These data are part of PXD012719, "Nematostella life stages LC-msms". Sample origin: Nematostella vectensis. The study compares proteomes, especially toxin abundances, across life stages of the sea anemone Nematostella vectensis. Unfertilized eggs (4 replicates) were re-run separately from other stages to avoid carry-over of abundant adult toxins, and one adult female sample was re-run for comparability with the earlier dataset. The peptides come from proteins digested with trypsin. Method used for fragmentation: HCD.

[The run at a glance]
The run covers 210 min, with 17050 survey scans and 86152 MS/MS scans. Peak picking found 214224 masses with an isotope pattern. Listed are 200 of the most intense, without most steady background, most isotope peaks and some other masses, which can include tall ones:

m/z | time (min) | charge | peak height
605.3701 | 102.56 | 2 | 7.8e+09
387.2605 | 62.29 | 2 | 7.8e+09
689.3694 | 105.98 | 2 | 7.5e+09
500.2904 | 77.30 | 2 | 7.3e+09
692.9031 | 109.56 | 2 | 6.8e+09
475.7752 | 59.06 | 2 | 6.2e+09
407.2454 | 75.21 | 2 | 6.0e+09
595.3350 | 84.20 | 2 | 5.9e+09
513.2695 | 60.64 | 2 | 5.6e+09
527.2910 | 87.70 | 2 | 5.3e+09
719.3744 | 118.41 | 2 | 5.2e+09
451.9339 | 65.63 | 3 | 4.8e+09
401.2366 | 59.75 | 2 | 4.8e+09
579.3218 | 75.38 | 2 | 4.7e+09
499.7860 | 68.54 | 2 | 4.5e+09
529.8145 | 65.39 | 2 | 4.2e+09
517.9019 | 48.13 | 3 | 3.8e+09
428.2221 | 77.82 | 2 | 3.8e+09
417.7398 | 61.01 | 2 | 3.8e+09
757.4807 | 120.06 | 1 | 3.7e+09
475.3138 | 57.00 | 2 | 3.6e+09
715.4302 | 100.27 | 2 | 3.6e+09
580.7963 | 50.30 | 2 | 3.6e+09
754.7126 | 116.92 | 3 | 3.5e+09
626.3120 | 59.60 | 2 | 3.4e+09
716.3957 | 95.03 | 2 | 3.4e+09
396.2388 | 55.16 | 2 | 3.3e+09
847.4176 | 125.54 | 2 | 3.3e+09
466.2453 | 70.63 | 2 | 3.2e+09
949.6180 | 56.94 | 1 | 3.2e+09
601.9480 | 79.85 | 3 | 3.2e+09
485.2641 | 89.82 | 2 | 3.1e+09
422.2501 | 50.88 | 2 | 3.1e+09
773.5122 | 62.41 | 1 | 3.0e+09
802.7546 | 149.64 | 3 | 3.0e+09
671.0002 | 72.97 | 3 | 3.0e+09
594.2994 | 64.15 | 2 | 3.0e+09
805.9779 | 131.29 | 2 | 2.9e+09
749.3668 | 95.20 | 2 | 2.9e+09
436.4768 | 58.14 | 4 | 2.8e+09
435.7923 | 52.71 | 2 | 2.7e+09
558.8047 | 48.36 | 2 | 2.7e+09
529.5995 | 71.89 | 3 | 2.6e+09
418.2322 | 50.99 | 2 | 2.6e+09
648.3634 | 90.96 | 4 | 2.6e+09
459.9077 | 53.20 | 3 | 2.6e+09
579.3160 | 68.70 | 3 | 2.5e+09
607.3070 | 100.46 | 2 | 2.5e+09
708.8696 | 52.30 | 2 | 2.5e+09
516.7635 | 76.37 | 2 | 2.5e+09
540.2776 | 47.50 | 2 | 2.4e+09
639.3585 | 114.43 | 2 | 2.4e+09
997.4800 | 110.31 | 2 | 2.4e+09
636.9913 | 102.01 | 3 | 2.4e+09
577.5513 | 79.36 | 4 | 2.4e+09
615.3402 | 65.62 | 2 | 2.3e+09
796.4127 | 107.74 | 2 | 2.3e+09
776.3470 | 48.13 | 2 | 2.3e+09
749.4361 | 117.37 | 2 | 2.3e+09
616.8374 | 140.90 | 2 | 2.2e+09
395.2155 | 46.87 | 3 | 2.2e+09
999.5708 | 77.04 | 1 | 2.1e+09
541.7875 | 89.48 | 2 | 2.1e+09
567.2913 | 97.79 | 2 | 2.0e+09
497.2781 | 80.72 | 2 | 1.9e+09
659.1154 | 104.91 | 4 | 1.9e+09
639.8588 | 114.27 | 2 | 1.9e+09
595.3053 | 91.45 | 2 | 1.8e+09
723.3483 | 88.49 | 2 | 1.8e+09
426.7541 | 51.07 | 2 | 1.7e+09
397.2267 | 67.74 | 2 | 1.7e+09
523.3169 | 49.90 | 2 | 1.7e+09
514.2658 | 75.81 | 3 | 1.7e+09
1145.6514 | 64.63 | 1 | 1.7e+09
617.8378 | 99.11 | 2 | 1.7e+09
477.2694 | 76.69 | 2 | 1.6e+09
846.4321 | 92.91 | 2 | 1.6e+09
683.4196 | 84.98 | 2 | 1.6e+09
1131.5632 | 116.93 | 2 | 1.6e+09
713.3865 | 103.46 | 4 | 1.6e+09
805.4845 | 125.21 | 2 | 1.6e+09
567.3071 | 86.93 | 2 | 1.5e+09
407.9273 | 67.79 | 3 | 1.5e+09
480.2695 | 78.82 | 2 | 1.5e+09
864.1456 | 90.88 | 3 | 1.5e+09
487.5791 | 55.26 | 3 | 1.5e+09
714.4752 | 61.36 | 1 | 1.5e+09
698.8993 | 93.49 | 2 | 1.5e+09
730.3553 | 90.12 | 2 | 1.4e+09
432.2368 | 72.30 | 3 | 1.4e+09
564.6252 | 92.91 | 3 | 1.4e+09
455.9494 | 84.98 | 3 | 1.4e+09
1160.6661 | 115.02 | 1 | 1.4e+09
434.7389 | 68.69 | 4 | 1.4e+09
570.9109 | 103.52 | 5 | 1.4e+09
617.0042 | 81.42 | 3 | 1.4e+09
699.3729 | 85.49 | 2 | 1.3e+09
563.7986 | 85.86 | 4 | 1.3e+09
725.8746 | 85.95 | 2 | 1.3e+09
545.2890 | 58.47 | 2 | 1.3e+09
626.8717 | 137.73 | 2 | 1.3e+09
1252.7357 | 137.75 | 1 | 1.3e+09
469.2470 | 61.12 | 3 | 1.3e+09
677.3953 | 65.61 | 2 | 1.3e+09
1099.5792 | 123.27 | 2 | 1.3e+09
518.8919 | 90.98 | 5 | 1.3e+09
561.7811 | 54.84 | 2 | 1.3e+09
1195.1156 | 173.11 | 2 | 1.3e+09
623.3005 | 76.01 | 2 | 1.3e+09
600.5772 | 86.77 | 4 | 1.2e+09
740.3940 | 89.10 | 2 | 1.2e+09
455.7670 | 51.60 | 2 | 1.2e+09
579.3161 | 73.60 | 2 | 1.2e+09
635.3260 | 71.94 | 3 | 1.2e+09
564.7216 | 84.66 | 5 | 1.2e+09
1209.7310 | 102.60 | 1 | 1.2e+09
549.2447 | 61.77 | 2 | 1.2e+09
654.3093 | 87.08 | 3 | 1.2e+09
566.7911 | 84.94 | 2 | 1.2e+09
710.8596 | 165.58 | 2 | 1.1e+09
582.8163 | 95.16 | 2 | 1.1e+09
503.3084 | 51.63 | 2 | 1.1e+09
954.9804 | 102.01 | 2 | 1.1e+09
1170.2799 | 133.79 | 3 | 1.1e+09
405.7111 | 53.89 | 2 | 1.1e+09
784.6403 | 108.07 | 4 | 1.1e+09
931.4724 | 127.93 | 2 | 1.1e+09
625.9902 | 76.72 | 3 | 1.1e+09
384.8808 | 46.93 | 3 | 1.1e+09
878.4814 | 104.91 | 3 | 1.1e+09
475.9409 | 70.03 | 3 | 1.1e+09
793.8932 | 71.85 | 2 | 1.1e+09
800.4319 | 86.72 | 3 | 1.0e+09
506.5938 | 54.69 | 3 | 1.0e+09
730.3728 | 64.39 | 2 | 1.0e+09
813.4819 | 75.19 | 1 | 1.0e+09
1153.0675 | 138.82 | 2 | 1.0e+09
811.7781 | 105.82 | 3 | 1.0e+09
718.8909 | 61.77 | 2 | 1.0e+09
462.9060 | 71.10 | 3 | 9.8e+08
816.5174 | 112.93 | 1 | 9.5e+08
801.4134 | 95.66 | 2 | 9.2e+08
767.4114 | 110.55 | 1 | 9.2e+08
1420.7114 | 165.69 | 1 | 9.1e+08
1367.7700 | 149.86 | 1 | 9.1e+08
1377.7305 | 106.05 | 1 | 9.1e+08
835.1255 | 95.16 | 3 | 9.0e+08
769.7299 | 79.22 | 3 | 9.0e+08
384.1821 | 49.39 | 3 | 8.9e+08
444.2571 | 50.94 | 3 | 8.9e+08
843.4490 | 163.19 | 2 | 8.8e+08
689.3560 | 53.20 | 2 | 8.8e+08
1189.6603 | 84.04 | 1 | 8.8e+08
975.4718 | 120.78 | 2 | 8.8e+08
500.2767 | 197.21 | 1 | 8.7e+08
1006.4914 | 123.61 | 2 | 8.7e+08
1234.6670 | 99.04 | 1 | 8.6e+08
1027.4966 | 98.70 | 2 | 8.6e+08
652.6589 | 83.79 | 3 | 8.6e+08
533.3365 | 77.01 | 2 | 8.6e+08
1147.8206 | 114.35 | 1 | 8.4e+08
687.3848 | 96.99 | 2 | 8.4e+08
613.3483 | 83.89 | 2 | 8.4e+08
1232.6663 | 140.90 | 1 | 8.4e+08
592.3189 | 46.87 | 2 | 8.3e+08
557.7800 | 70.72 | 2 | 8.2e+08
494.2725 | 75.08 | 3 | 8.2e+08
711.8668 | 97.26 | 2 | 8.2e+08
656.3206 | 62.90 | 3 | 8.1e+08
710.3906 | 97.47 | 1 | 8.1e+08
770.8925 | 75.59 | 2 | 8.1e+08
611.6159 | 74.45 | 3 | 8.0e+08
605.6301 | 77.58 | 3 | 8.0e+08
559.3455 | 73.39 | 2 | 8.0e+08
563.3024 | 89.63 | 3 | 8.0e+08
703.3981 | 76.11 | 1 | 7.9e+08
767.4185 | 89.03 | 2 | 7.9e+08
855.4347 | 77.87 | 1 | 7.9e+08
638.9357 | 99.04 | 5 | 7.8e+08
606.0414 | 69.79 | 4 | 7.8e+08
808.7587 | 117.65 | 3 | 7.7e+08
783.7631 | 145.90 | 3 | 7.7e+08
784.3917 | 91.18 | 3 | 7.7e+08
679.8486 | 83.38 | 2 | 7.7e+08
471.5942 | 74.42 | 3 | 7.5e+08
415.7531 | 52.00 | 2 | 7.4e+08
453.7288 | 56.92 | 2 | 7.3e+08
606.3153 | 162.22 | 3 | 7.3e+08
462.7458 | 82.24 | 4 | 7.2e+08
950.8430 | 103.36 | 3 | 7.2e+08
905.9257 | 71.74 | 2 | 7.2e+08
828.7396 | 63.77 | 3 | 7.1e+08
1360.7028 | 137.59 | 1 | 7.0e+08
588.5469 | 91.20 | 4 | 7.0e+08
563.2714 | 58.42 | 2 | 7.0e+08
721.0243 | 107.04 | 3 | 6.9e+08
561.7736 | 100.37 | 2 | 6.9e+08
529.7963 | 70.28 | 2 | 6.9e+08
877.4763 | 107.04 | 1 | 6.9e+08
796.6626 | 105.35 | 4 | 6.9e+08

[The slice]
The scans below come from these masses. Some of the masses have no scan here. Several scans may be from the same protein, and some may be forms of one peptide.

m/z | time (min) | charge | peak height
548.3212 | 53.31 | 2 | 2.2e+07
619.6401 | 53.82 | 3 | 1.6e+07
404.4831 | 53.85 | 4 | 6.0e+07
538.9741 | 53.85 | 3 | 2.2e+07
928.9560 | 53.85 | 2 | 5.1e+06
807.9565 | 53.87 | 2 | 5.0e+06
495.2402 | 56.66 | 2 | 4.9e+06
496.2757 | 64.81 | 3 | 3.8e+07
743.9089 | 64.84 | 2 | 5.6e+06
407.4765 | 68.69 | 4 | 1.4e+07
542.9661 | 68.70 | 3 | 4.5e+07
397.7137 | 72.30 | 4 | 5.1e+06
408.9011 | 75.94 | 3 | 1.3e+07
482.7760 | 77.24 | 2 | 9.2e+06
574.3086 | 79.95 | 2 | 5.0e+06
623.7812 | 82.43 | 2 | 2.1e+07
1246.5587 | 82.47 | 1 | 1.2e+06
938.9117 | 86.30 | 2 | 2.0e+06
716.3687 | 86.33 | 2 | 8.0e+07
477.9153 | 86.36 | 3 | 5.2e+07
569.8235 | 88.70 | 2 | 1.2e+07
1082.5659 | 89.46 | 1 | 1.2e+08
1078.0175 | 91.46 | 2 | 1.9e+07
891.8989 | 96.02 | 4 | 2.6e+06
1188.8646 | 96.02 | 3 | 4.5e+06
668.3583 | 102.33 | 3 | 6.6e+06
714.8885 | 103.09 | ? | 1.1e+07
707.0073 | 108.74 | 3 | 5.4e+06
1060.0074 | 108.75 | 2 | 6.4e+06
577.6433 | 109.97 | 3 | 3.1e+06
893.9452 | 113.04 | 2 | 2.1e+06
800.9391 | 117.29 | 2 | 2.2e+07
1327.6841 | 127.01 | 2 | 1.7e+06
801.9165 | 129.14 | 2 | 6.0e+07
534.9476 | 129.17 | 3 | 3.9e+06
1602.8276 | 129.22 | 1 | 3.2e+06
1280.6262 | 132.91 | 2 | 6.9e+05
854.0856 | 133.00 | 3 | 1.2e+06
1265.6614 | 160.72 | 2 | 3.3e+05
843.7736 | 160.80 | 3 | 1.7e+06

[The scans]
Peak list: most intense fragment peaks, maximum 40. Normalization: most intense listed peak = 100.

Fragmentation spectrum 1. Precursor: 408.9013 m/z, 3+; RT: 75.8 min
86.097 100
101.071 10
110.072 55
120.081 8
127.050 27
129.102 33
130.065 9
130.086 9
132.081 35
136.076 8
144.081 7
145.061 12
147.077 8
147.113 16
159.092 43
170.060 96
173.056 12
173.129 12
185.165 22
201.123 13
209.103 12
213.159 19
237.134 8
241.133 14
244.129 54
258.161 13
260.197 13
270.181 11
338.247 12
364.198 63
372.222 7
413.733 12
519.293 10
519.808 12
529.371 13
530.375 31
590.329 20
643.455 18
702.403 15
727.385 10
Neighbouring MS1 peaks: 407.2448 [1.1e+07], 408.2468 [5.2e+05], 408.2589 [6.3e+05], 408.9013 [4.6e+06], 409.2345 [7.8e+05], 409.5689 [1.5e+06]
Rank 1: WVLVHAFKPQ - confident
Protein: phosphoethanolamine N-methyltransferase (NEMVEDRAFT_v1g164983, A7S0M9)
Ions assigned:
147.077: y1
244.129: y2
372.222: y3
519.293: y4
590.329: y5
727.385: y6
364.198: y6 2+
413.733: y7 2+
519.808: y9 2+
258.161: a2
185.165: internal VL-CO
209.103: internal HA
213.159: internal VL
237.134: internal VH
86.097: L/I immonium
101.071: Q immonium
110.072: H immonium
120.081: F immonium
159.092: W immonium

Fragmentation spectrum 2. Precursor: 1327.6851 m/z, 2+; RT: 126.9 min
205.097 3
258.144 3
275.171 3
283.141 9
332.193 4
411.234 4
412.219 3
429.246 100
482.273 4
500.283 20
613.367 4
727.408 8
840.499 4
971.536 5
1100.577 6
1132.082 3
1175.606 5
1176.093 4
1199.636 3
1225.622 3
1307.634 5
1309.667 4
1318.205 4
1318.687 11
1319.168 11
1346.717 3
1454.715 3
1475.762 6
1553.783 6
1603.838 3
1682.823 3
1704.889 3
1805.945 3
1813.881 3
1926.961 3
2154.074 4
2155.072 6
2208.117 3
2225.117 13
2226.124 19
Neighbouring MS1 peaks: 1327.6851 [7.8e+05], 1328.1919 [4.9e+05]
Rank 1: GFVSTGGLETTKEFVEMLNLAPGQK via the M+1 peak - confident
Protein: phosphoethanolamine N-methyltransferase (NEMVEDRAFT_v1g164983, A7S0M9)
Ions assigned:
275.171: y2
332.193: y3
429.246: y4
500.283: y5
613.367: y6
727.408: y7
840.499: y8
971.536: y9
1100.577: y10
1199.636: y11
1346.717: y12
1475.762: y13
1603.838: y14
1704.889: y15
1805.945: y16
1132.082: y21 2+
1175.606: y22 2+
205.097: b2
1307.634: b13
1454.715: b14
1553.783: b15
1682.823: b16
1813.881: b17
1926.961: b18
2154.074: b20
2225.117: b21
258.144: y2-NH3
411.234: y4-H2O
412.219: y4-NH3
283.141: internal PGQ
2155.072: b20 13C
2226.124: b21 13C

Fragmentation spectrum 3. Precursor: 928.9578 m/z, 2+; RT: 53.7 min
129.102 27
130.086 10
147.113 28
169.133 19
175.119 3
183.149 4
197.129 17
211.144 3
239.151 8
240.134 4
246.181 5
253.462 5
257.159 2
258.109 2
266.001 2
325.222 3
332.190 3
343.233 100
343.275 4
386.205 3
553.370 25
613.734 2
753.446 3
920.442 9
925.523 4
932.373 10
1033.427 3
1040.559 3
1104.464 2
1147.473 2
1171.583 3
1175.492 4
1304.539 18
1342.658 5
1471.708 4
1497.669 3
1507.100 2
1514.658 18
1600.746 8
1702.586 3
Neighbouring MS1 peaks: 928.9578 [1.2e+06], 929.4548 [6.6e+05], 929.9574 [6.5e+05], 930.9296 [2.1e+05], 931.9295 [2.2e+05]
Rank 1: KQEEGNMDTAAEPIPVK - confident
Protein: Nuclear autoantigenic sperm protein (NEMVEDRAFT_v1g245662, A7SJG6)
Ions assigned:
147.113: y1
246.181: y2
343.233: y3
553.370: y5
753.446: y7
925.523: y9
1040.559: y10
1171.583: y11
1342.658: y13
1471.708: y14
1600.746: y15
257.159: b2
386.205: b3
932.373: b8
1033.427: b9
1104.464: b10
1175.492: b11
1304.539: b12
1514.658: b14
129.102: y1-H2O
130.086: y1-NH3
325.222: y3-H2O
239.151: b2-H2O
240.134: b2-NH3
1497.669: b14-NH3
920.442: p-NH3 2+
169.133: internal PV-CO
183.149: internal PI-CO
197.129: internal PV
211.144: internal PI
258.109: internal QE

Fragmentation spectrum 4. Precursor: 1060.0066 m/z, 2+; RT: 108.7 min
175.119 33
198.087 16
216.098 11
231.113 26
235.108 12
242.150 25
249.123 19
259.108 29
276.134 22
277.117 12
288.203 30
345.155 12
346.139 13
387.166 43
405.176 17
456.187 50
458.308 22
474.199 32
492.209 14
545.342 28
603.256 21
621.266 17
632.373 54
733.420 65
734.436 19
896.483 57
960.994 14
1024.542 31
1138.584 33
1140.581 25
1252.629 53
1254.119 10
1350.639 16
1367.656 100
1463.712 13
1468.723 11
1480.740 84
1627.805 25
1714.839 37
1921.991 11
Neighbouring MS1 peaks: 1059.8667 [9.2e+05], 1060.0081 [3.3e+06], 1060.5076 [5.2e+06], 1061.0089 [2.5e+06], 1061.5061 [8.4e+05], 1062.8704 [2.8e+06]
Rank 1: EFQSFLDNNQYTSSGILR - confident
Protein: phosphoethanolamine N-methyltransferase (NEMVEDRAFT_v1g164983, A7S0M9)
Ions assigned:
175.119: y1
288.203: y2
458.308: y4
545.342: y5
632.373: y6
733.420: y7
896.483: y8
1024.542: y9
1138.584: y10
1252.629: y11
1367.656: y12
1480.740: y13
1627.805: y14
1714.839: y15
277.117: b2
405.176: b3
492.209: b4
1350.639: y12-NH3
1463.712: y13-NH3
259.108: b2-H2O
387.166: b3-H2O
474.199: b4-H2O
621.266: b5-H2O
249.123: a2
198.087: internal QS-H2O
216.098: internal QS
235.108: internal SF
276.134: internal FQ

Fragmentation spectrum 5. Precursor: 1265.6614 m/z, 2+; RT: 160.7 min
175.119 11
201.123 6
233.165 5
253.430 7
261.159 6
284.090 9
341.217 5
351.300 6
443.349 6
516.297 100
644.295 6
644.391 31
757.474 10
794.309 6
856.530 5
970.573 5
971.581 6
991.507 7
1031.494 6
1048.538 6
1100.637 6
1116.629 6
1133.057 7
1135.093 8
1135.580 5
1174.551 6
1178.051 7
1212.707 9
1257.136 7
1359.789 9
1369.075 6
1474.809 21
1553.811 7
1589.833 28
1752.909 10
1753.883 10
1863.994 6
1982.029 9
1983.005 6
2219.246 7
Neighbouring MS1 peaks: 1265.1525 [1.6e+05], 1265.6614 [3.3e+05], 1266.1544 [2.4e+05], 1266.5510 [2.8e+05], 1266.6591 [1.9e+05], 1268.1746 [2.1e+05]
Rank 1: FLSSLTQYDDFLENVLKPLMR via the M+1 peak - confident
Protein: Glutaminyl-peptide cyclotransferase (NEMVEDRAFT_v1g12286, A7SRT3)
Ions assigned:
175.119: y1
516.297: y4
644.391: y5
757.474: y6
856.530: y7
970.573: y8
1212.707: y10
1359.789: y11
1474.809: y12
1589.833: y13
1752.909: y14
1982.029: y16
991.507: y16 2+
1135.093: y19 2+
261.159: b2
233.165: a2
201.123: internal LS
971.581: y8 13C

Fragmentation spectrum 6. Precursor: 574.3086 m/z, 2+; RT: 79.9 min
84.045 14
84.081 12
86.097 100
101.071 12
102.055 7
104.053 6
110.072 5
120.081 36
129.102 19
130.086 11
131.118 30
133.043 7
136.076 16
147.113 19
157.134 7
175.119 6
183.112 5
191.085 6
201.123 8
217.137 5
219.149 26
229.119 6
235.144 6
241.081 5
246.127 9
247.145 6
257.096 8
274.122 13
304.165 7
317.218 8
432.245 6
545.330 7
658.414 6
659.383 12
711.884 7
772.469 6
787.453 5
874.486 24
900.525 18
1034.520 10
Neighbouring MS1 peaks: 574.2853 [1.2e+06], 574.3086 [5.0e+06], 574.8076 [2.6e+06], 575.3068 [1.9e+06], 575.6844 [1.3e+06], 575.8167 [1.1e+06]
Rank 1: IC(cam)SEILDAVK - fairly confident
Protein: Nuclear autoantigenic sperm protein (NEMVEDRAFT_v1g245662, A7SJG6)
Ions assigned:
147.113: y1
317.218: y3
432.245: y4
545.330: y5
658.414: y6
787.453: y7
874.486: y8
1034.520: y9
274.122: b2
129.102: y1-H2O
130.086: y1-NH3
246.127: a2
201.123: internal LD-CO
229.119: internal LD
84.045: E-H2O immonium
84.081: K-NH3 immonium
86.097: L/I immonium
102.055: E immonium
133.043: C(cam) immonium

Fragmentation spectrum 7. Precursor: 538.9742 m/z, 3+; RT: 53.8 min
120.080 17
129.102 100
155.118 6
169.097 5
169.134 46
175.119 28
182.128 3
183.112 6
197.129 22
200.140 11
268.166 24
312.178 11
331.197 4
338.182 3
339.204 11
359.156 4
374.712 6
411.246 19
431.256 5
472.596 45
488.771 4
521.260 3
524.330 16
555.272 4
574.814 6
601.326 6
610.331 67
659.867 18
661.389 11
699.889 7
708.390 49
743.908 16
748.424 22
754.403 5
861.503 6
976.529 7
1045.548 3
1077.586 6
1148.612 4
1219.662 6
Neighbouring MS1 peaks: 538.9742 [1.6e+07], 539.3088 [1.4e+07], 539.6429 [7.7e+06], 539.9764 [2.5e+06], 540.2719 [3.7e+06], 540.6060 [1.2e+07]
Rank 1: KAPVAATDISHLVHR - confident
Protein: Nuclear autoantigenic sperm protein (NEMVEDRAFT_v1g245662, A7SJG6)
Ions assigned:
175.119: y1
312.178: y2
411.246: y3
524.330: y4
661.389: y5
331.197: y5 2+
748.424: y6
374.712: y6 2+
861.503: y7
431.256: y7 2+
976.529: y8
488.771: y8 2+
1077.586: y9
1148.612: y10
574.814: y10 2+
1219.662: y11
610.331: y11 2+
659.867: y12 2+
708.390: y13 2+
472.596: y13 3+
743.908: y14 2+
200.140: b2
754.403: b8
601.326: y11-H2O 2+
699.889: y13-NH3 2+
182.128: b2-H2O
183.112: b2-NH3
169.097: internal AP
169.134: internal PV-CO
197.129: internal PV
268.166: internal APV
338.182: internal ISH
339.204: internal APVA
359.156: internal AATD

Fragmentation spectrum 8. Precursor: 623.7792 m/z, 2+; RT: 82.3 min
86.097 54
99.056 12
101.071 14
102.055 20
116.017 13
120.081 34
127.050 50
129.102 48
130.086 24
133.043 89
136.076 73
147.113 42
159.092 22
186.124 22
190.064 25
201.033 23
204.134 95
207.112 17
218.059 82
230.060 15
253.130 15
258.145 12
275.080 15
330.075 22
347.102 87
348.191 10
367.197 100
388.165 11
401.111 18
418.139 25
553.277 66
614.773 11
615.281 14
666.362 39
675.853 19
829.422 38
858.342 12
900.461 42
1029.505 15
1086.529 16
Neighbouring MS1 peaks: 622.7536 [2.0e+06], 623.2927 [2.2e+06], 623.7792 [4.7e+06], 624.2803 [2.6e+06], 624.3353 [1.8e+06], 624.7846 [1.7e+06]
Rank 1: C(cam)GEAYLWYGK - confident
Protein: Nuclear autoantigenic sperm protein (NEMVEDRAFT_v1g245662, A7SJG6)
Ions assigned:
147.113: y1
204.134: y2
367.197: y3
553.277: y4
666.362: y5
829.422: y6
900.461: y7
1029.505: y8
1086.529: y9
218.059: b2
347.102: b3
418.139: b4
129.102: y1-H2O
130.086: y1-NH3
186.124: y2-H2O
133.043: a1
190.064: a2
614.773: p-H2O 2+
348.191: internal AYL
86.097: L/I immonium
102.055: E immonium
136.076: Y immonium
159.092: W immonium
615.281: p-H2O 2+ 13C

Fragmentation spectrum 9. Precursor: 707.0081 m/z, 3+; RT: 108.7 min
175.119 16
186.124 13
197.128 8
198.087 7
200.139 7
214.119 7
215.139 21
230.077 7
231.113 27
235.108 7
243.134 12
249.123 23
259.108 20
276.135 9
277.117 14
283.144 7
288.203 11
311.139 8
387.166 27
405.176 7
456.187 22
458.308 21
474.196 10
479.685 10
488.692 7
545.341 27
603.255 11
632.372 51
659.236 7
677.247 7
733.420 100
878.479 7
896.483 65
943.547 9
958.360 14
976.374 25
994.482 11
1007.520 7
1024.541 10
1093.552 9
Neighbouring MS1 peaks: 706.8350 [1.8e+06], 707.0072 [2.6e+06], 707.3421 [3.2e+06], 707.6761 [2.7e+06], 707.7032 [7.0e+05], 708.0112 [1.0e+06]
The same neutral mass as scan 4, at another charge and at about the same time. The peaks in common include that scan's y1, y2, y4, y5, y6, y7, y8 and y9.
Rank 1: EFQSFLDNNQYTSSGILR - confident
Protein: phosphoethanolamine N-methyltransferase (NEMVEDRAFT_v1g164983, A7S0M9)
Ions assigned:
175.119: y1
288.203: y2
458.308: y4
545.341: y5
632.372: y6
733.420: y7
896.483: y8
1024.541: y9
277.117: b2
405.176: b3
878.479: y8-H2O
1007.520: y9-NH3
259.108: b2-H2O
387.166: b3-H2O
474.196: b4-H2O
249.123: a2
230.077: internal DN
235.108: internal SF
276.135: internal FQ

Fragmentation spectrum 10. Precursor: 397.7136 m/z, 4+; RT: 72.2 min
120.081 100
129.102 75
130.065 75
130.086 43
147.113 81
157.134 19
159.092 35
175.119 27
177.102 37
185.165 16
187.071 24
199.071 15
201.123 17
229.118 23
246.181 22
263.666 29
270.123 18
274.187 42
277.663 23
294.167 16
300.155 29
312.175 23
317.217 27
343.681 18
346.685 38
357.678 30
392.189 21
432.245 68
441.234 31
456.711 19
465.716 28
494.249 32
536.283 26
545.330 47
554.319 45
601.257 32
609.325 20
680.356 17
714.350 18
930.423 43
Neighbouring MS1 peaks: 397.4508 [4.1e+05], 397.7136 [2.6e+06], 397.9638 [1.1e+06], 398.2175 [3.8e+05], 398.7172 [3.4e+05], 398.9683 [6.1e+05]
Against scan 6, the neutral mass is about 440.22 Da heavier. The peaks in common include scan 6's y1, y3, y4 and y5. Moved by the same mass: that scan's b2 to 714.350 (b5 here).
Rank 1: RHFIC(cam)SEILDAVK - confident
Protein: Nuclear autoantigenic sperm protein (NEMVEDRAFT_v1g245662, A7SJG6)
Ions assigned:
147.113: y1
246.181: y2
317.217: y3
432.245: y4
545.330: y5
294.167: b2
441.234: b3
554.319: b4
277.663: b4 2+
714.350: b5
357.678: b5 2+
930.423: b7
465.716: b7 2+
129.102: y1-H2O
130.086: y1-NH3
392.189: b6-H2O 2+
456.711: b7-H2O 2+
187.071: internal DA
201.123: internal LD-CO
229.118: internal LD
300.155: internal LDA
120.081: F immonium

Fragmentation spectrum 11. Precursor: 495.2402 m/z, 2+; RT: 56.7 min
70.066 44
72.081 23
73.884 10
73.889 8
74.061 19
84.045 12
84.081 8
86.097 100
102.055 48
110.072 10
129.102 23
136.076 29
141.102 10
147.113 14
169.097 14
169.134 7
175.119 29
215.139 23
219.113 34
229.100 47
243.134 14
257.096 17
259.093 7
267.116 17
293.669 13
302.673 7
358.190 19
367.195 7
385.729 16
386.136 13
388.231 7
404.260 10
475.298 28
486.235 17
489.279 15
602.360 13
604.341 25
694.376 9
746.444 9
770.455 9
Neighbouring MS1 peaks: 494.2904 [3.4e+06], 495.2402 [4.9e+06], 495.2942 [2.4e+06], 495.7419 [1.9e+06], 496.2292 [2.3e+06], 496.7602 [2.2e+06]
Rank 1: C(pyrocam)LEEATKR - leaning
Protein: Nuclear autoantigenic sperm protein (NEMVEDRAFT_v1g245662, A7SJG6), if the peptide is right
Ions assigned:
175.119: y1
404.260: y3
475.298: y4
604.341: y5
302.673: y5 2+
367.195: y6 2+
257.096: b2
386.136: b3
293.669: y5-H2O 2+
358.190: y6-H2O 2+
229.100: a2
486.235: p-H2O 2+
215.139: internal LE-CO
243.134: internal LE
259.093: internal EE
74.061: T immonium
84.045: E-H2O immonium
84.081: K-NH3 immonium
86.097: L/I immonium
102.055: E immonium

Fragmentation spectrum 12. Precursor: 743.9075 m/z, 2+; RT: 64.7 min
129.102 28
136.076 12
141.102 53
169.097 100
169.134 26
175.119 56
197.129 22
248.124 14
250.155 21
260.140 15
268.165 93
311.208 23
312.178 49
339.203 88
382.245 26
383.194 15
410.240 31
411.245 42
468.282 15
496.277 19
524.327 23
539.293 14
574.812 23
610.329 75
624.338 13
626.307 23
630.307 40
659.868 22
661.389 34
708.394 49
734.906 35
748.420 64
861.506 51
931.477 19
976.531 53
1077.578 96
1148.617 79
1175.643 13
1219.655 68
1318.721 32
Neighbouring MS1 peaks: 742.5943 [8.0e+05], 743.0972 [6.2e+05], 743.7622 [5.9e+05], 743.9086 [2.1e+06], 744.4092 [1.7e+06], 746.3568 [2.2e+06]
Relative to scan 7, the neutral mass is about 128.10 Da lighter. The peaks in common include scan 7's y8, y9, y10, y10 2+, y11, y11 2+, y12 2+ and y13 2+.
Rank 1: APVAATDISHLVHR - confident
Protein: Nuclear autoantigenic sperm protein (NEMVEDRAFT_v1g245662, A7SJG6)
Ions assigned:
175.119: y1
312.178: y2
411.245: y3
524.327: y4
661.389: y5
748.420: y6
861.506: y7
976.531: y8
1077.578: y9
539.293: y9 2+
1148.617: y10
574.812: y10 2+
1219.655: y11
610.329: y11 2+
1318.721: y12
659.868: y12 2+
708.394: y13 2+
169.097: b2
268.165: b3
339.203: b4
410.240: b5
1175.643: b12
250.155: b3-H2O
141.102: a2
311.208: a4
382.245: a5
734.906: p-H2O 2+
169.134: internal PV-CO
197.129: internal PV

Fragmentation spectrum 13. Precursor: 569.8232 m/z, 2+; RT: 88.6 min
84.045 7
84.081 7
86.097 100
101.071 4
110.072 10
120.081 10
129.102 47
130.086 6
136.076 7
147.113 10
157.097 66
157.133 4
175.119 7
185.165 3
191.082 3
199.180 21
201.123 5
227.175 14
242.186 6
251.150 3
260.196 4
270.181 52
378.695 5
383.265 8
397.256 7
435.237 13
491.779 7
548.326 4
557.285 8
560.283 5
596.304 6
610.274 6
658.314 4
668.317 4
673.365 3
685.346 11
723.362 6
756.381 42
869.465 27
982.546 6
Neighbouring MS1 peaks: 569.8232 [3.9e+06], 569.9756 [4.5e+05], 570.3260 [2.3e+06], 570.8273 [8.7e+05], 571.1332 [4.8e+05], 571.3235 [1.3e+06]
Rank 1: (carb)-LLLAQC(cam)HLK - fairly confident
Protein: Nuclear autoantigenic sperm protein (NEMVEDRAFT_v1g245662, A7SJG6)
Ions assigned:
147.113: y1
260.196: y2
397.256: y3
557.285: y4
685.346: y5
756.381: y6
378.695: y6 2+
869.465: y7
435.237: y7 2+
982.546: y8
491.779: y8 2+
157.097: b1
270.181: b2
383.265: b3
130.086: y1-NH3
668.317: y5-NH3
129.102: a1
242.186: a2
199.180: internal LL-CO
227.175: internal LL
251.150: internal HL
84.045: Q-NH3 immonium
84.081: K-NH3 immonium
86.097: L/I immonium
101.071: Q immonium
110.072: H immonium

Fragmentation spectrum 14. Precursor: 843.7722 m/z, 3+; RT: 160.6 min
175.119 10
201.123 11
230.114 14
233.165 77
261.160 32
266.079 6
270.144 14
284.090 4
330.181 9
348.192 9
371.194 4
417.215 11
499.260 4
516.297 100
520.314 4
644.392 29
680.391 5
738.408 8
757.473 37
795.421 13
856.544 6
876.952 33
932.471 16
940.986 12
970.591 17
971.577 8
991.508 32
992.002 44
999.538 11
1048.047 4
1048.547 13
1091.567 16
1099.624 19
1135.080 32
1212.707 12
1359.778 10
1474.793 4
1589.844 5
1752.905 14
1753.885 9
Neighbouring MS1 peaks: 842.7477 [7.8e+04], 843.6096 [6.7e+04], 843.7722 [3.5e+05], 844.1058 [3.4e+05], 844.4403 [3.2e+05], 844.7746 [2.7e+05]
Rank 1: FLSSLTQYDDFLENVLKPLMR - confident
Protein: Glutaminyl-peptide cyclotransferase (NEMVEDRAFT_v1g12286, A7SRT3)
Ions assigned:
175.119: y1
516.297: y4
644.392: y5
757.473: y6
856.544: y7
970.591: y8
1099.624: y9
1212.707: y10
1359.778: y11
680.391: y11 2+
1474.793: y12
1589.844: y13
795.421: y13 2+
1752.905: y14
876.952: y14 2+
940.986: y15 2+
991.508: y16 2+
1048.047: y17 2+
1091.567: y18 2+
1135.080: y19 2+
261.160: b2
348.192: b3
932.471: y15-NH3 2+
330.181: b3-H2O
417.215: b4-H2O
233.165: a2
201.123: internal LS
230.114: internal TQ
992.002: y16 2+ 13C

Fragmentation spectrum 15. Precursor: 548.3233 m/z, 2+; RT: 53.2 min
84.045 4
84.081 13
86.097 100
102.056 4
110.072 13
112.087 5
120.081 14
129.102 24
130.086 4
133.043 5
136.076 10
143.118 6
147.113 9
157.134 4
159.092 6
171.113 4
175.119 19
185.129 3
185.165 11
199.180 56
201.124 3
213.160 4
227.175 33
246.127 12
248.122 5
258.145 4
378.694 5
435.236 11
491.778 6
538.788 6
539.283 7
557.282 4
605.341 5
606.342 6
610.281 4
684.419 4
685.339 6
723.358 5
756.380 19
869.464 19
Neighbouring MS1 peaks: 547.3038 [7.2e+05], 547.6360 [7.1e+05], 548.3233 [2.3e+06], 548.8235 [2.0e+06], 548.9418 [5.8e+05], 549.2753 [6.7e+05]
Relative to scan 13, this peptide measures about 43.00 Da lighter. Recurring here: that scan's y1, y4, y5, y6, y6 2+, y7, y7 2+ and y8 2+. Shifted by that mass: that scan's b2 to 227.175.
Rank 1: LLLAQC(cam)HLK - confident
Protein: Nuclear autoantigenic sperm protein (NEMVEDRAFT_v1g245662, A7SJG6)
Ions assigned:
147.113: y1
557.282: y4
685.339: y5
756.380: y6
378.694: y6 2+
869.464: y7
435.236: y7 2+
491.778: y8 2+
227.175: b2
129.102: y1-H2O
130.086: y1-NH3
199.180: a2
157.134: internal LA-CO
185.129: internal LA
84.045: Q-NH3 immonium
84.081: K-NH3 immonium
86.097: L/I immonium
110.072: H immonium
133.043: C(cam) immonium

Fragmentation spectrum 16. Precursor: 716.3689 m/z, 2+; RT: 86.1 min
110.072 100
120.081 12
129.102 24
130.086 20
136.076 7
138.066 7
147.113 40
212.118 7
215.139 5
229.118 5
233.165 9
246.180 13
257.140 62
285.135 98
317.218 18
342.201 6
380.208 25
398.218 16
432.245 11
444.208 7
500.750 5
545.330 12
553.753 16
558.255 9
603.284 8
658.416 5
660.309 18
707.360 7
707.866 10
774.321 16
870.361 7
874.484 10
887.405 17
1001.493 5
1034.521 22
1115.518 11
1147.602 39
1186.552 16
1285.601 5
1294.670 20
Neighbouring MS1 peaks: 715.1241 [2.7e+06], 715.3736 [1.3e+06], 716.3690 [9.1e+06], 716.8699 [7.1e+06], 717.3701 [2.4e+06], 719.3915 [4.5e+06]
Compared with scan 10, this peptide measures about 156.10 Da lighter. The peaks in common include scan 10's y1, y2, y3, y4 and y5. Moved by the same mass: scan 10's b3 to 285.135 (b2 here), b4 to 398.218 (b3 here), b5 to 558.255 (b4 here), b7 to 774.321 (b6 here).
Rank 1: HFIC(cam)SEILDAVK - confident
Protein: Nuclear autoantigenic sperm protein (NEMVEDRAFT_v1g245662, A7SJG6)
Ions assigned:
147.113: y1
246.180: y2
317.218: y3
432.245: y4
545.330: y5
658.416: y6
874.484: y8
1034.521: y9
1147.602: y10
1294.670: y11
285.135: b2
398.218: b3
558.255: b4
774.321: b6
887.405: b7
444.208: b7 2+
500.750: b8 2+
1115.518: b9
1186.552: b10
129.102: y1-H2O
130.086: y1-NH3
380.208: b3-H2O
257.140: a2
707.360: p-H2O 2+
707.866: p-NH3 2+
229.118: internal LD
342.201: internal ILD
110.072: H immonium
120.081: F immonium

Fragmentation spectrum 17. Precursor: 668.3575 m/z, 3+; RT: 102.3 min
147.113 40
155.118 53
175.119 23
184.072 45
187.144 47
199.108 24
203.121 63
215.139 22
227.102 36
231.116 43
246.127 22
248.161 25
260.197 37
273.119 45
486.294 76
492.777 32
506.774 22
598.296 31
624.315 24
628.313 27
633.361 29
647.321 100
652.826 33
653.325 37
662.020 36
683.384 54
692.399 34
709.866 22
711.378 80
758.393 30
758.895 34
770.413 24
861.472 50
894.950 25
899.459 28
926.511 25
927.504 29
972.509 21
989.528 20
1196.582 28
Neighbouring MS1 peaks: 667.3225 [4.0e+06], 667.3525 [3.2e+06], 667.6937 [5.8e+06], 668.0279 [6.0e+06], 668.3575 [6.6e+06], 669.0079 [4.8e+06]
Rank 1: NRKELEELQDLFPEIK via the M+2 peak - confident
Protein: Nuclear autoantigenic sperm protein (NEMVEDRAFT_v1g245662, A7SJG6)
Ions assigned:
147.113: y1
260.197: y2
486.294: y4
633.361: y5
861.472: y7
989.528: y8
770.413: b6
899.459: b7
506.774: b8 2+
628.313: b10 2+
758.393: b12 2+
972.509: y8-NH3
662.020: p-NH3 3+
758.895: b12 2+ 13C

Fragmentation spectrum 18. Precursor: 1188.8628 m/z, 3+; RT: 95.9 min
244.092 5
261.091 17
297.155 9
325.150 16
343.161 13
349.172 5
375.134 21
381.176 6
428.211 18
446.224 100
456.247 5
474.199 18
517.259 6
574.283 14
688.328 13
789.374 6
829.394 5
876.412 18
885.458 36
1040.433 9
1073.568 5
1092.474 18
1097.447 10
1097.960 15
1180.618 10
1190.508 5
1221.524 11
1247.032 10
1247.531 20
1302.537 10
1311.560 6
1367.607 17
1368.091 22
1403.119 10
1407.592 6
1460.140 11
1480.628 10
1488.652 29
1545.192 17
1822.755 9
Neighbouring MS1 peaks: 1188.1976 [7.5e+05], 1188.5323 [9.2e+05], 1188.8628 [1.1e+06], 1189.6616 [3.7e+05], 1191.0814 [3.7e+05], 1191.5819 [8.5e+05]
Rank 1: MEGGVLGNALQDAIDEKGDQNGEESESTNGAPSDK via the M+2 peak - confident
Protein: Nuclear autoantigenic sperm protein (NEMVEDRAFT_v1g245662, A7SJG6)
Ions assigned:
349.172: y3
446.224: y4
517.259: y5
574.283: y6
688.328: y7
789.374: y8
876.412: y9
1092.474: y11
1221.524: y12
1407.592: y14
1097.447: y21 2+
1247.032: y24 2+
1367.607: y26 2+
1403.119: y27 2+
1460.140: y28 2+
1488.652: y29 2+
1545.192: y30 2+
261.091: b2
375.134: b4
474.199: b5
829.394: b9
428.211: y4-H2O
1302.537: y25-NH3 2+
244.092: internal QD
343.161: internal EGGV
1247.531: y24 2+ 13C

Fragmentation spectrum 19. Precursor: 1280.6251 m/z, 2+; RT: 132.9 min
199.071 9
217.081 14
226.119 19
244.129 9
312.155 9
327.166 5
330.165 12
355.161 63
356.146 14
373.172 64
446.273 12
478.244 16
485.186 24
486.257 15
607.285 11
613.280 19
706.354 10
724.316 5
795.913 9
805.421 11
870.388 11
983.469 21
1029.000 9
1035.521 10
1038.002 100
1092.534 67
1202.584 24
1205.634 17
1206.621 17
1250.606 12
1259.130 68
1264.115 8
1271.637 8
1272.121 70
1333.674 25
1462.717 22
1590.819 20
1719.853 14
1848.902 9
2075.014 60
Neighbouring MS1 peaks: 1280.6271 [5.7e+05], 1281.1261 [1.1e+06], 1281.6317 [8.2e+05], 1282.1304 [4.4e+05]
Rank 1: (carb)-ISEIPEEEKEQIGTEVVEAMTR - fairly confident
Protein: Nuclear autoantigenic sperm protein (NEMVEDRAFT_v1g245662, A7SJG6)
Ions assigned:
478.244: y4
607.285: y5
706.354: y6
805.421: y7
1035.521: y9
1092.534: y10
1205.634: y11
1333.674: y12
1462.717: y13
1590.819: y14
795.913: y14 2+
1719.853: y15
1848.902: y16
2075.014: y18
1038.002: y18 2+
1202.584: y21 2+
244.129: b2
373.172: b3
486.257: b4
1029.000: y18-H2O 2+
226.119: b2-H2O
355.161: b3-H2O
1271.637: p-H2O 2+
1272.121: p-NH3 2+
199.071: internal SE-H2O
217.081: internal SE
312.155: internal SEI-H2O
330.165: internal SEI
356.146: internal PEE
485.186: internal PEEE
613.280: internal PEEEK

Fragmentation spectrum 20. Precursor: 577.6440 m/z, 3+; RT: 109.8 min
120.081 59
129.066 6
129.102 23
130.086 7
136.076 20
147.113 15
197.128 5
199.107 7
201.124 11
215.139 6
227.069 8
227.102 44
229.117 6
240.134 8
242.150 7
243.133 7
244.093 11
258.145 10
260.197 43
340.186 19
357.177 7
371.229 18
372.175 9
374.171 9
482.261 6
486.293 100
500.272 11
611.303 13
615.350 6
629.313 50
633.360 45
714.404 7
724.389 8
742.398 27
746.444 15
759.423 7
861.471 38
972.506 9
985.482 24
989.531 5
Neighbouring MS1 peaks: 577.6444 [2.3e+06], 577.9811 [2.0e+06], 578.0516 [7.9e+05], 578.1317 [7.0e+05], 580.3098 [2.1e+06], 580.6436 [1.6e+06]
Rank 1: KELEELQDLFPEIK - confident
Protein: Nuclear autoantigenic sperm protein (NEMVEDRAFT_v1g245662, A7SJG6)
Ions assigned:
147.113: y1
260.197: y2
486.293: y4
633.360: y5
746.444: y6
861.471: y7
989.531: y8
258.145: b2
371.229: b3
500.272: b4
629.313: b5
742.398: b6
985.482: b8
129.102: y1-H2O
130.086: y1-NH3
615.350: y5-H2O
972.506: y8-NH3
240.134: b2-H2O
482.261: b4-H2O
611.303: b5-H2O
724.389: b6-H2O
714.404: a6
199.107: internal PE-CO
201.124: internal DL-CO
215.139: internal EL-CO
227.102: internal PE
229.117: internal DL
242.150: internal LQ
243.133: internal EL
244.093: internal QD
340.186: internal PEI
357.177: internal LQD
372.175: internal ELE
374.171: internal FPE
120.081: F immonium

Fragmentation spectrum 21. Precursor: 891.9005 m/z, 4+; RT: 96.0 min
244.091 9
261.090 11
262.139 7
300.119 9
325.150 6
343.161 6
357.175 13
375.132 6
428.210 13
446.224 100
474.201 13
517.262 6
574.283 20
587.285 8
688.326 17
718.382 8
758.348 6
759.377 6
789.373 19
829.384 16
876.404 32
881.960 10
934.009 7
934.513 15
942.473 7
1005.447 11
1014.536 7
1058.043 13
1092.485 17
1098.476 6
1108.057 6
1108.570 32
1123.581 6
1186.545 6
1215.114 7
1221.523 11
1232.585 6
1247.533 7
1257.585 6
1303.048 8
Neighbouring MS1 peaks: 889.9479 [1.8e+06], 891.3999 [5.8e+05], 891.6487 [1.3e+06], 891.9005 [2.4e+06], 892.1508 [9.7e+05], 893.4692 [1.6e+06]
Rank 1: MEGGVLGNALQDAIDEKGDQNGEESESTNGAPSDK via the M+2 peak - leaning; or MEGGVLGNALQDAIDEKGDQN(deam)GEESESTNGAPSDK via the M+1 peak - doubtful; or MEGGVLGNALQ(deam)DAIDEKGDQNGEESESTNGAPSDK via the M+1 peak - doubtful
The 1 Da shift has two readings: isotope or deamidation.
Protein: Nuclear autoantigenic sperm protein (NEMVEDRAFT_v1g245662, A7SJG6)
Ions assigned (best match):
262.139: y2
446.224: y4
517.262: y5
574.283: y6
688.326: y7
789.373: y8
876.404: y9
1005.447: y10
1092.485: y11
1221.523: y12
261.090: b2
375.132: b4
474.201: b5
587.285: b6
758.348: b8
829.384: b9
942.473: b10
428.210: y4-H2O
244.091: internal QD
300.119: internal PSD
343.161: internal EGGV
357.175: internal LQD

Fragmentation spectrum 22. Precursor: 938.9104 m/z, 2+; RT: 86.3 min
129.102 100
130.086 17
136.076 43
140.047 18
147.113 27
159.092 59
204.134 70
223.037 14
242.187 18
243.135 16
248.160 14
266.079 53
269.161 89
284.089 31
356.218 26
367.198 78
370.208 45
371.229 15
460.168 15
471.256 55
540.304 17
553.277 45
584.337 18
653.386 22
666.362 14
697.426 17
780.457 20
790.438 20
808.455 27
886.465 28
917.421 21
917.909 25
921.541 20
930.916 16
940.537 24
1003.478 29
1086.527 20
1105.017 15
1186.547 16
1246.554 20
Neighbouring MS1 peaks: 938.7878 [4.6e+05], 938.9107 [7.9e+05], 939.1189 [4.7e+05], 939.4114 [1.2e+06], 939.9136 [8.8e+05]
Relative to scan 8, the neutral mass is about 630.26 Da heavier. The peaks in common include scan 8's y1, y2, y3, y4, y5 and y9.
Rank 1: (carb)-TNEDKC(cam)GEAYLWYGK - leaning; or TNEDK(carb)C(cam)GEAYLWYGK - doubtful
Localization is not certain.
Protein: Nuclear autoantigenic sperm protein (NEMVEDRAFT_v1g245662, A7SJG6)
Ions assigned (best match):
147.113: y1
204.134: y2
367.198: y3
553.277: y4
666.362: y5
1086.527: y9
1246.554: y10
129.102: y1-H2O
130.086: y1-NH3
136.076: Y immonium
159.092: W immonium

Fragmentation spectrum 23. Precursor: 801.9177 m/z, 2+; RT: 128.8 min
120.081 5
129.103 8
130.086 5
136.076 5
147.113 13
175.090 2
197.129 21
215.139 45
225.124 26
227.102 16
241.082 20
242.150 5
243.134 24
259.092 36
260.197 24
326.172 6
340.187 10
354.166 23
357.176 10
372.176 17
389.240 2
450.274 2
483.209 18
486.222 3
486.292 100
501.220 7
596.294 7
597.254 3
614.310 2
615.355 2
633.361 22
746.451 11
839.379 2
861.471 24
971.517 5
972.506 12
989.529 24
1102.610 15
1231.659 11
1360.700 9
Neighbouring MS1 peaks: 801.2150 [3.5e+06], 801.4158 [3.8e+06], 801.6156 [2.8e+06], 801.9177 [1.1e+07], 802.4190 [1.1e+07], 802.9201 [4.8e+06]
Compared with scan 20, this peptide measures about 128.09 Da lighter. Shared peaks include scan 20's y1, y2, y4, y5, y6, y7 and y8. Moved by the same mass: scan 20's b3 to 243.134 (b2 here), b4 to 372.176 (b3 here), b5 to 501.220 (b4 here).
Rank 1: ELEELQDLFPEIK - confident
Protein: Nuclear autoantigenic sperm protein (NEMVEDRAFT_v1g245662, A7SJG6)
Ions assigned:
147.113: y1
260.197: y2
389.240: y3
486.292: y4
633.361: y5
746.451: y6
861.471: y7
989.529: y8
1102.610: y9
1231.659: y10
1360.700: y11
243.134: b2
372.176: b3
501.220: b4
129.103: y1-H2O
130.086: y1-NH3
615.355: y5-H2O
971.517: y8-H2O
972.506: y8-NH3
225.124: b2-H2O
354.166: b3-H2O
483.209: b4-H2O
596.294: b5-H2O
839.379: b7-H2O
215.139: a2
227.102: internal PE
241.082: internal EE-H2O
242.150: internal LQ
259.092: internal EE
340.187: internal PEI
357.176: internal LQD
486.222: internal ELQD
120.081: F immonium

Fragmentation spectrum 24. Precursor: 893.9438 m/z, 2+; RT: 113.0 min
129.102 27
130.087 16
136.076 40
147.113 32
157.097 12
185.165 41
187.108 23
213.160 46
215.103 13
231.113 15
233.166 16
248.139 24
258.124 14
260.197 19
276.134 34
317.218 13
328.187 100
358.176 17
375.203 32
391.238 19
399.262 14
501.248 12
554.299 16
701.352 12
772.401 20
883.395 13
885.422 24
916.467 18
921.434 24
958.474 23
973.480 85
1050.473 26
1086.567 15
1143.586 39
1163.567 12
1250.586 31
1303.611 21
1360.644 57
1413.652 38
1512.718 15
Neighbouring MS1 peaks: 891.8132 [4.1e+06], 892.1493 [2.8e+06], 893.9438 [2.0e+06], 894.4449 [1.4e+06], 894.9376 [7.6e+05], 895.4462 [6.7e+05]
Rank 1: VLDVGC(cam)GIGGSAFYMIK - confident
Protein: phosphoethanolamine N-methyltransferase (NEMVEDRAFT_v1g164983, A7S0M9)
Ions assigned:
147.113: y1
260.197: y2
391.238: y3
554.299: y4
772.401: y6
916.467: y8
973.480: y9
1086.567: y10
1143.586: y11
1303.611: y12
1360.644: y13
213.160: b2
328.187: b3
129.102: y1-H2O
130.087: y1-NH3
185.165: a2
157.097: internal VG
187.108: internal DV-CO
215.103: internal DV
136.076: Y immonium

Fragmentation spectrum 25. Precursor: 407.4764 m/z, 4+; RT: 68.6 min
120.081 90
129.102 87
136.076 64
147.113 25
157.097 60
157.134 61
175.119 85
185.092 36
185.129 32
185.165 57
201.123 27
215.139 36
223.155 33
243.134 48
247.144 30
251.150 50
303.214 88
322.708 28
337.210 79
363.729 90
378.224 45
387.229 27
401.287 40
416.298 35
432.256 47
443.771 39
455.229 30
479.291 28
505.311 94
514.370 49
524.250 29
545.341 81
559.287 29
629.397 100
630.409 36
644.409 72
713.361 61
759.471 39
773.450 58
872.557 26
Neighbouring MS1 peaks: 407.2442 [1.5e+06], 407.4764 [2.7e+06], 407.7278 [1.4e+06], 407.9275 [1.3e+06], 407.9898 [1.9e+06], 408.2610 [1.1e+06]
Rank 1: KYYSQALEVLEKR - confident
Protein: Nuclear autoantigenic sperm protein (NEMVEDRAFT_v1g245662, A7SJG6)
Ions assigned:
175.119: y1
303.214: y2
432.256: y3
545.341: y4
644.409: y5
322.708: y5 2+
773.450: y6
387.229: y6 2+
443.771: y7 2+
479.291: y8 2+
455.229: b3
378.224: y6-H2O 2+
524.250: b4-H2O
136.076: Y immonium

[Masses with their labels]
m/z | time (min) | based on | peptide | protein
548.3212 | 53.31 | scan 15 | LLLAQC(cam)HLK | Nuclear autoantigenic sperm protein (A7SJG6)
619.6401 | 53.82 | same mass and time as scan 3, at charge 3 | KQEEGNMDTAAEPIPVK | Nuclear autoantigenic sperm protein (A7SJG6)
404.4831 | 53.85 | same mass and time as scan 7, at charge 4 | KAPVAATDISHLVHR | Nuclear autoantigenic sperm protein (A7SJG6)
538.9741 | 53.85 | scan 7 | KAPVAATDISHLVHR | Nuclear autoantigenic sperm protein (A7SJG6)
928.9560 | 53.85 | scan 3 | KQEEGNMDTAAEPIPVK | Nuclear autoantigenic sperm protein (A7SJG6)
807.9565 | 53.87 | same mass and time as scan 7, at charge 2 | KAPVAATDISHLVHR | Nuclear autoantigenic sperm protein (A7SJG6)
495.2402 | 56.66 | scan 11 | C(pyrocam)LEEATKR (uncertain) | Nuclear autoantigenic sperm protein (A7SJG6), if the peptide is right
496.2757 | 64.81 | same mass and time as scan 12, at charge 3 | APVAATDISHLVHR | Nuclear autoantigenic sperm protein (A7SJG6)
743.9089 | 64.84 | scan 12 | APVAATDISHLVHR | Nuclear autoantigenic sperm protein (A7SJG6)
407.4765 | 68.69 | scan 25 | KYYSQALEVLEKR | Nuclear autoantigenic sperm protein (A7SJG6)
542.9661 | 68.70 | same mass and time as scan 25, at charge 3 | KYYSQALEVLEKR | Nuclear autoantigenic sperm protein (A7SJG6)
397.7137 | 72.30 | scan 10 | RHFIC(cam)SEILDAVK | Nuclear autoantigenic sperm protein (A7SJG6)
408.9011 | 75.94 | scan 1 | WVLVHAFKPQ | phosphoethanolamine N-methyltransferase (A7S0M9)
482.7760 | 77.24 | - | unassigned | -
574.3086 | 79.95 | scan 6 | IC(cam)SEILDAVK | Nuclear autoantigenic sperm protein (A7SJG6)
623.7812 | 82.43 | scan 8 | C(cam)GEAYLWYGK | Nuclear autoantigenic sperm protein (A7SJG6)
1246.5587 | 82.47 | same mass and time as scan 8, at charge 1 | C(cam)GEAYLWYGK | Nuclear autoantigenic sperm protein (A7SJG6)
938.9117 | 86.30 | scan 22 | (carb)-TNEDKC(cam)GEAYLWYGK (site uncertain) | Nuclear autoantigenic sperm protein (A7SJG6)
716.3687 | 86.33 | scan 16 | HFIC(cam)SEILDAVK | Nuclear autoantigenic sperm protein (A7SJG6)
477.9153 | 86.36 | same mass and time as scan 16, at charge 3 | HFIC(cam)SEILDAVK | Nuclear autoantigenic sperm protein (A7SJG6)
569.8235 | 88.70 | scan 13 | (carb)-LLLAQC(cam)HLK | Nuclear autoantigenic sperm protein (A7SJG6)
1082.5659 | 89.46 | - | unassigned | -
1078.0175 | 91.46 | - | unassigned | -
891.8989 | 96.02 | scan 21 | MEGGVLGNALQDAIDEKGDQNGEESESTNGAPSDK via the M+2 peak (uncertain) | Nuclear autoantigenic sperm protein (A7SJG6)
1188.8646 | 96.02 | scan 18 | MEGGVLGNALQDAIDEKGDQNGEESESTNGAPSDK via the M+2 peak | Nuclear autoantigenic sperm protein (A7SJG6)
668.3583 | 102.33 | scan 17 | NRKELEELQDLFPEIK via the M+2 peak | Nuclear autoantigenic sperm protein (A7SJG6)
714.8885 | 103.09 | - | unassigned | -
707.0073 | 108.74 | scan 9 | EFQSFLDNNQYTSSGILR | phosphoethanolamine N-methyltransferase (A7S0M9)
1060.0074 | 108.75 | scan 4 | EFQSFLDNNQYTSSGILR | phosphoethanolamine N-methyltransferase (A7S0M9)
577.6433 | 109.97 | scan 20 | KELEELQDLFPEIK | Nuclear autoantigenic sperm protein (A7SJG6)
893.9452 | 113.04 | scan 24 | VLDVGC(cam)GIGGSAFYMIK | phosphoethanolamine N-methyltransferase (A7S0M9)
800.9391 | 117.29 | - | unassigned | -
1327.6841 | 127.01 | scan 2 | GFVSTGGLETTKEFVEMLNLAPGQK via the M+1 peak | phosphoethanolamine N-methyltransferase (A7S0M9)
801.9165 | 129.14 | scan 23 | ELEELQDLFPEIK | Nuclear autoantigenic sperm protein (A7SJG6)
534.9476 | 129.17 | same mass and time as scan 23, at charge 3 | ELEELQDLFPEIK | Nuclear autoantigenic sperm protein (A7SJG6)
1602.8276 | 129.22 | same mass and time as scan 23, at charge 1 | ELEELQDLFPEIK | Nuclear autoantigenic sperm protein (A7SJG6)
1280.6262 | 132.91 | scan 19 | (carb)-ISEIPEEEKEQIGTEVVEAMTR | Nuclear autoantigenic sperm protein (A7SJG6)
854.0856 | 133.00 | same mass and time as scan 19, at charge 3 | (carb)-ISEIPEEEKEQIGTEVVEAMTR | Nuclear autoantigenic sperm protein (A7SJG6)
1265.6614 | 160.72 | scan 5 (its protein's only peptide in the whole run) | FLSSLTQYDDFLENVLKPLMR via the M+1 peak | Glutaminyl-peptide cyclotransferase (A7SRT3) (rests on one peptide)
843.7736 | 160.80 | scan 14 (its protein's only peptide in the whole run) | FLSSLTQYDDFLENVLKPLMR | Glutaminyl-peptide cyclotransferase (A7SRT3) (rests on one peptide)

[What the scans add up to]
- Scans 1, 2, 4, 9 and 24: 4 peptides of phosphoethanolamine N-methyltransferase (NEMVEDRAFT_v1g164983, A7S0M9). These scans cover residues 8-25, 33-74 and 256-265 of its 265 residues.
- Scans 3, 6, 7, 8, 10, 12, 13, 15, 16, 17, 18, 19, 20, 21, 22, 23 and 25: 15 peptides of Nuclear autoantigenic sperm protein (NEMVEDRAFT_v1g245662, A7SJG6). These scans cover residues 35-47, 63-77, 85-119, 141-162, 276-284, 295-307, 337-352, 378-392 and 396-412 of its 449 residues. Scan 11 may belong here too.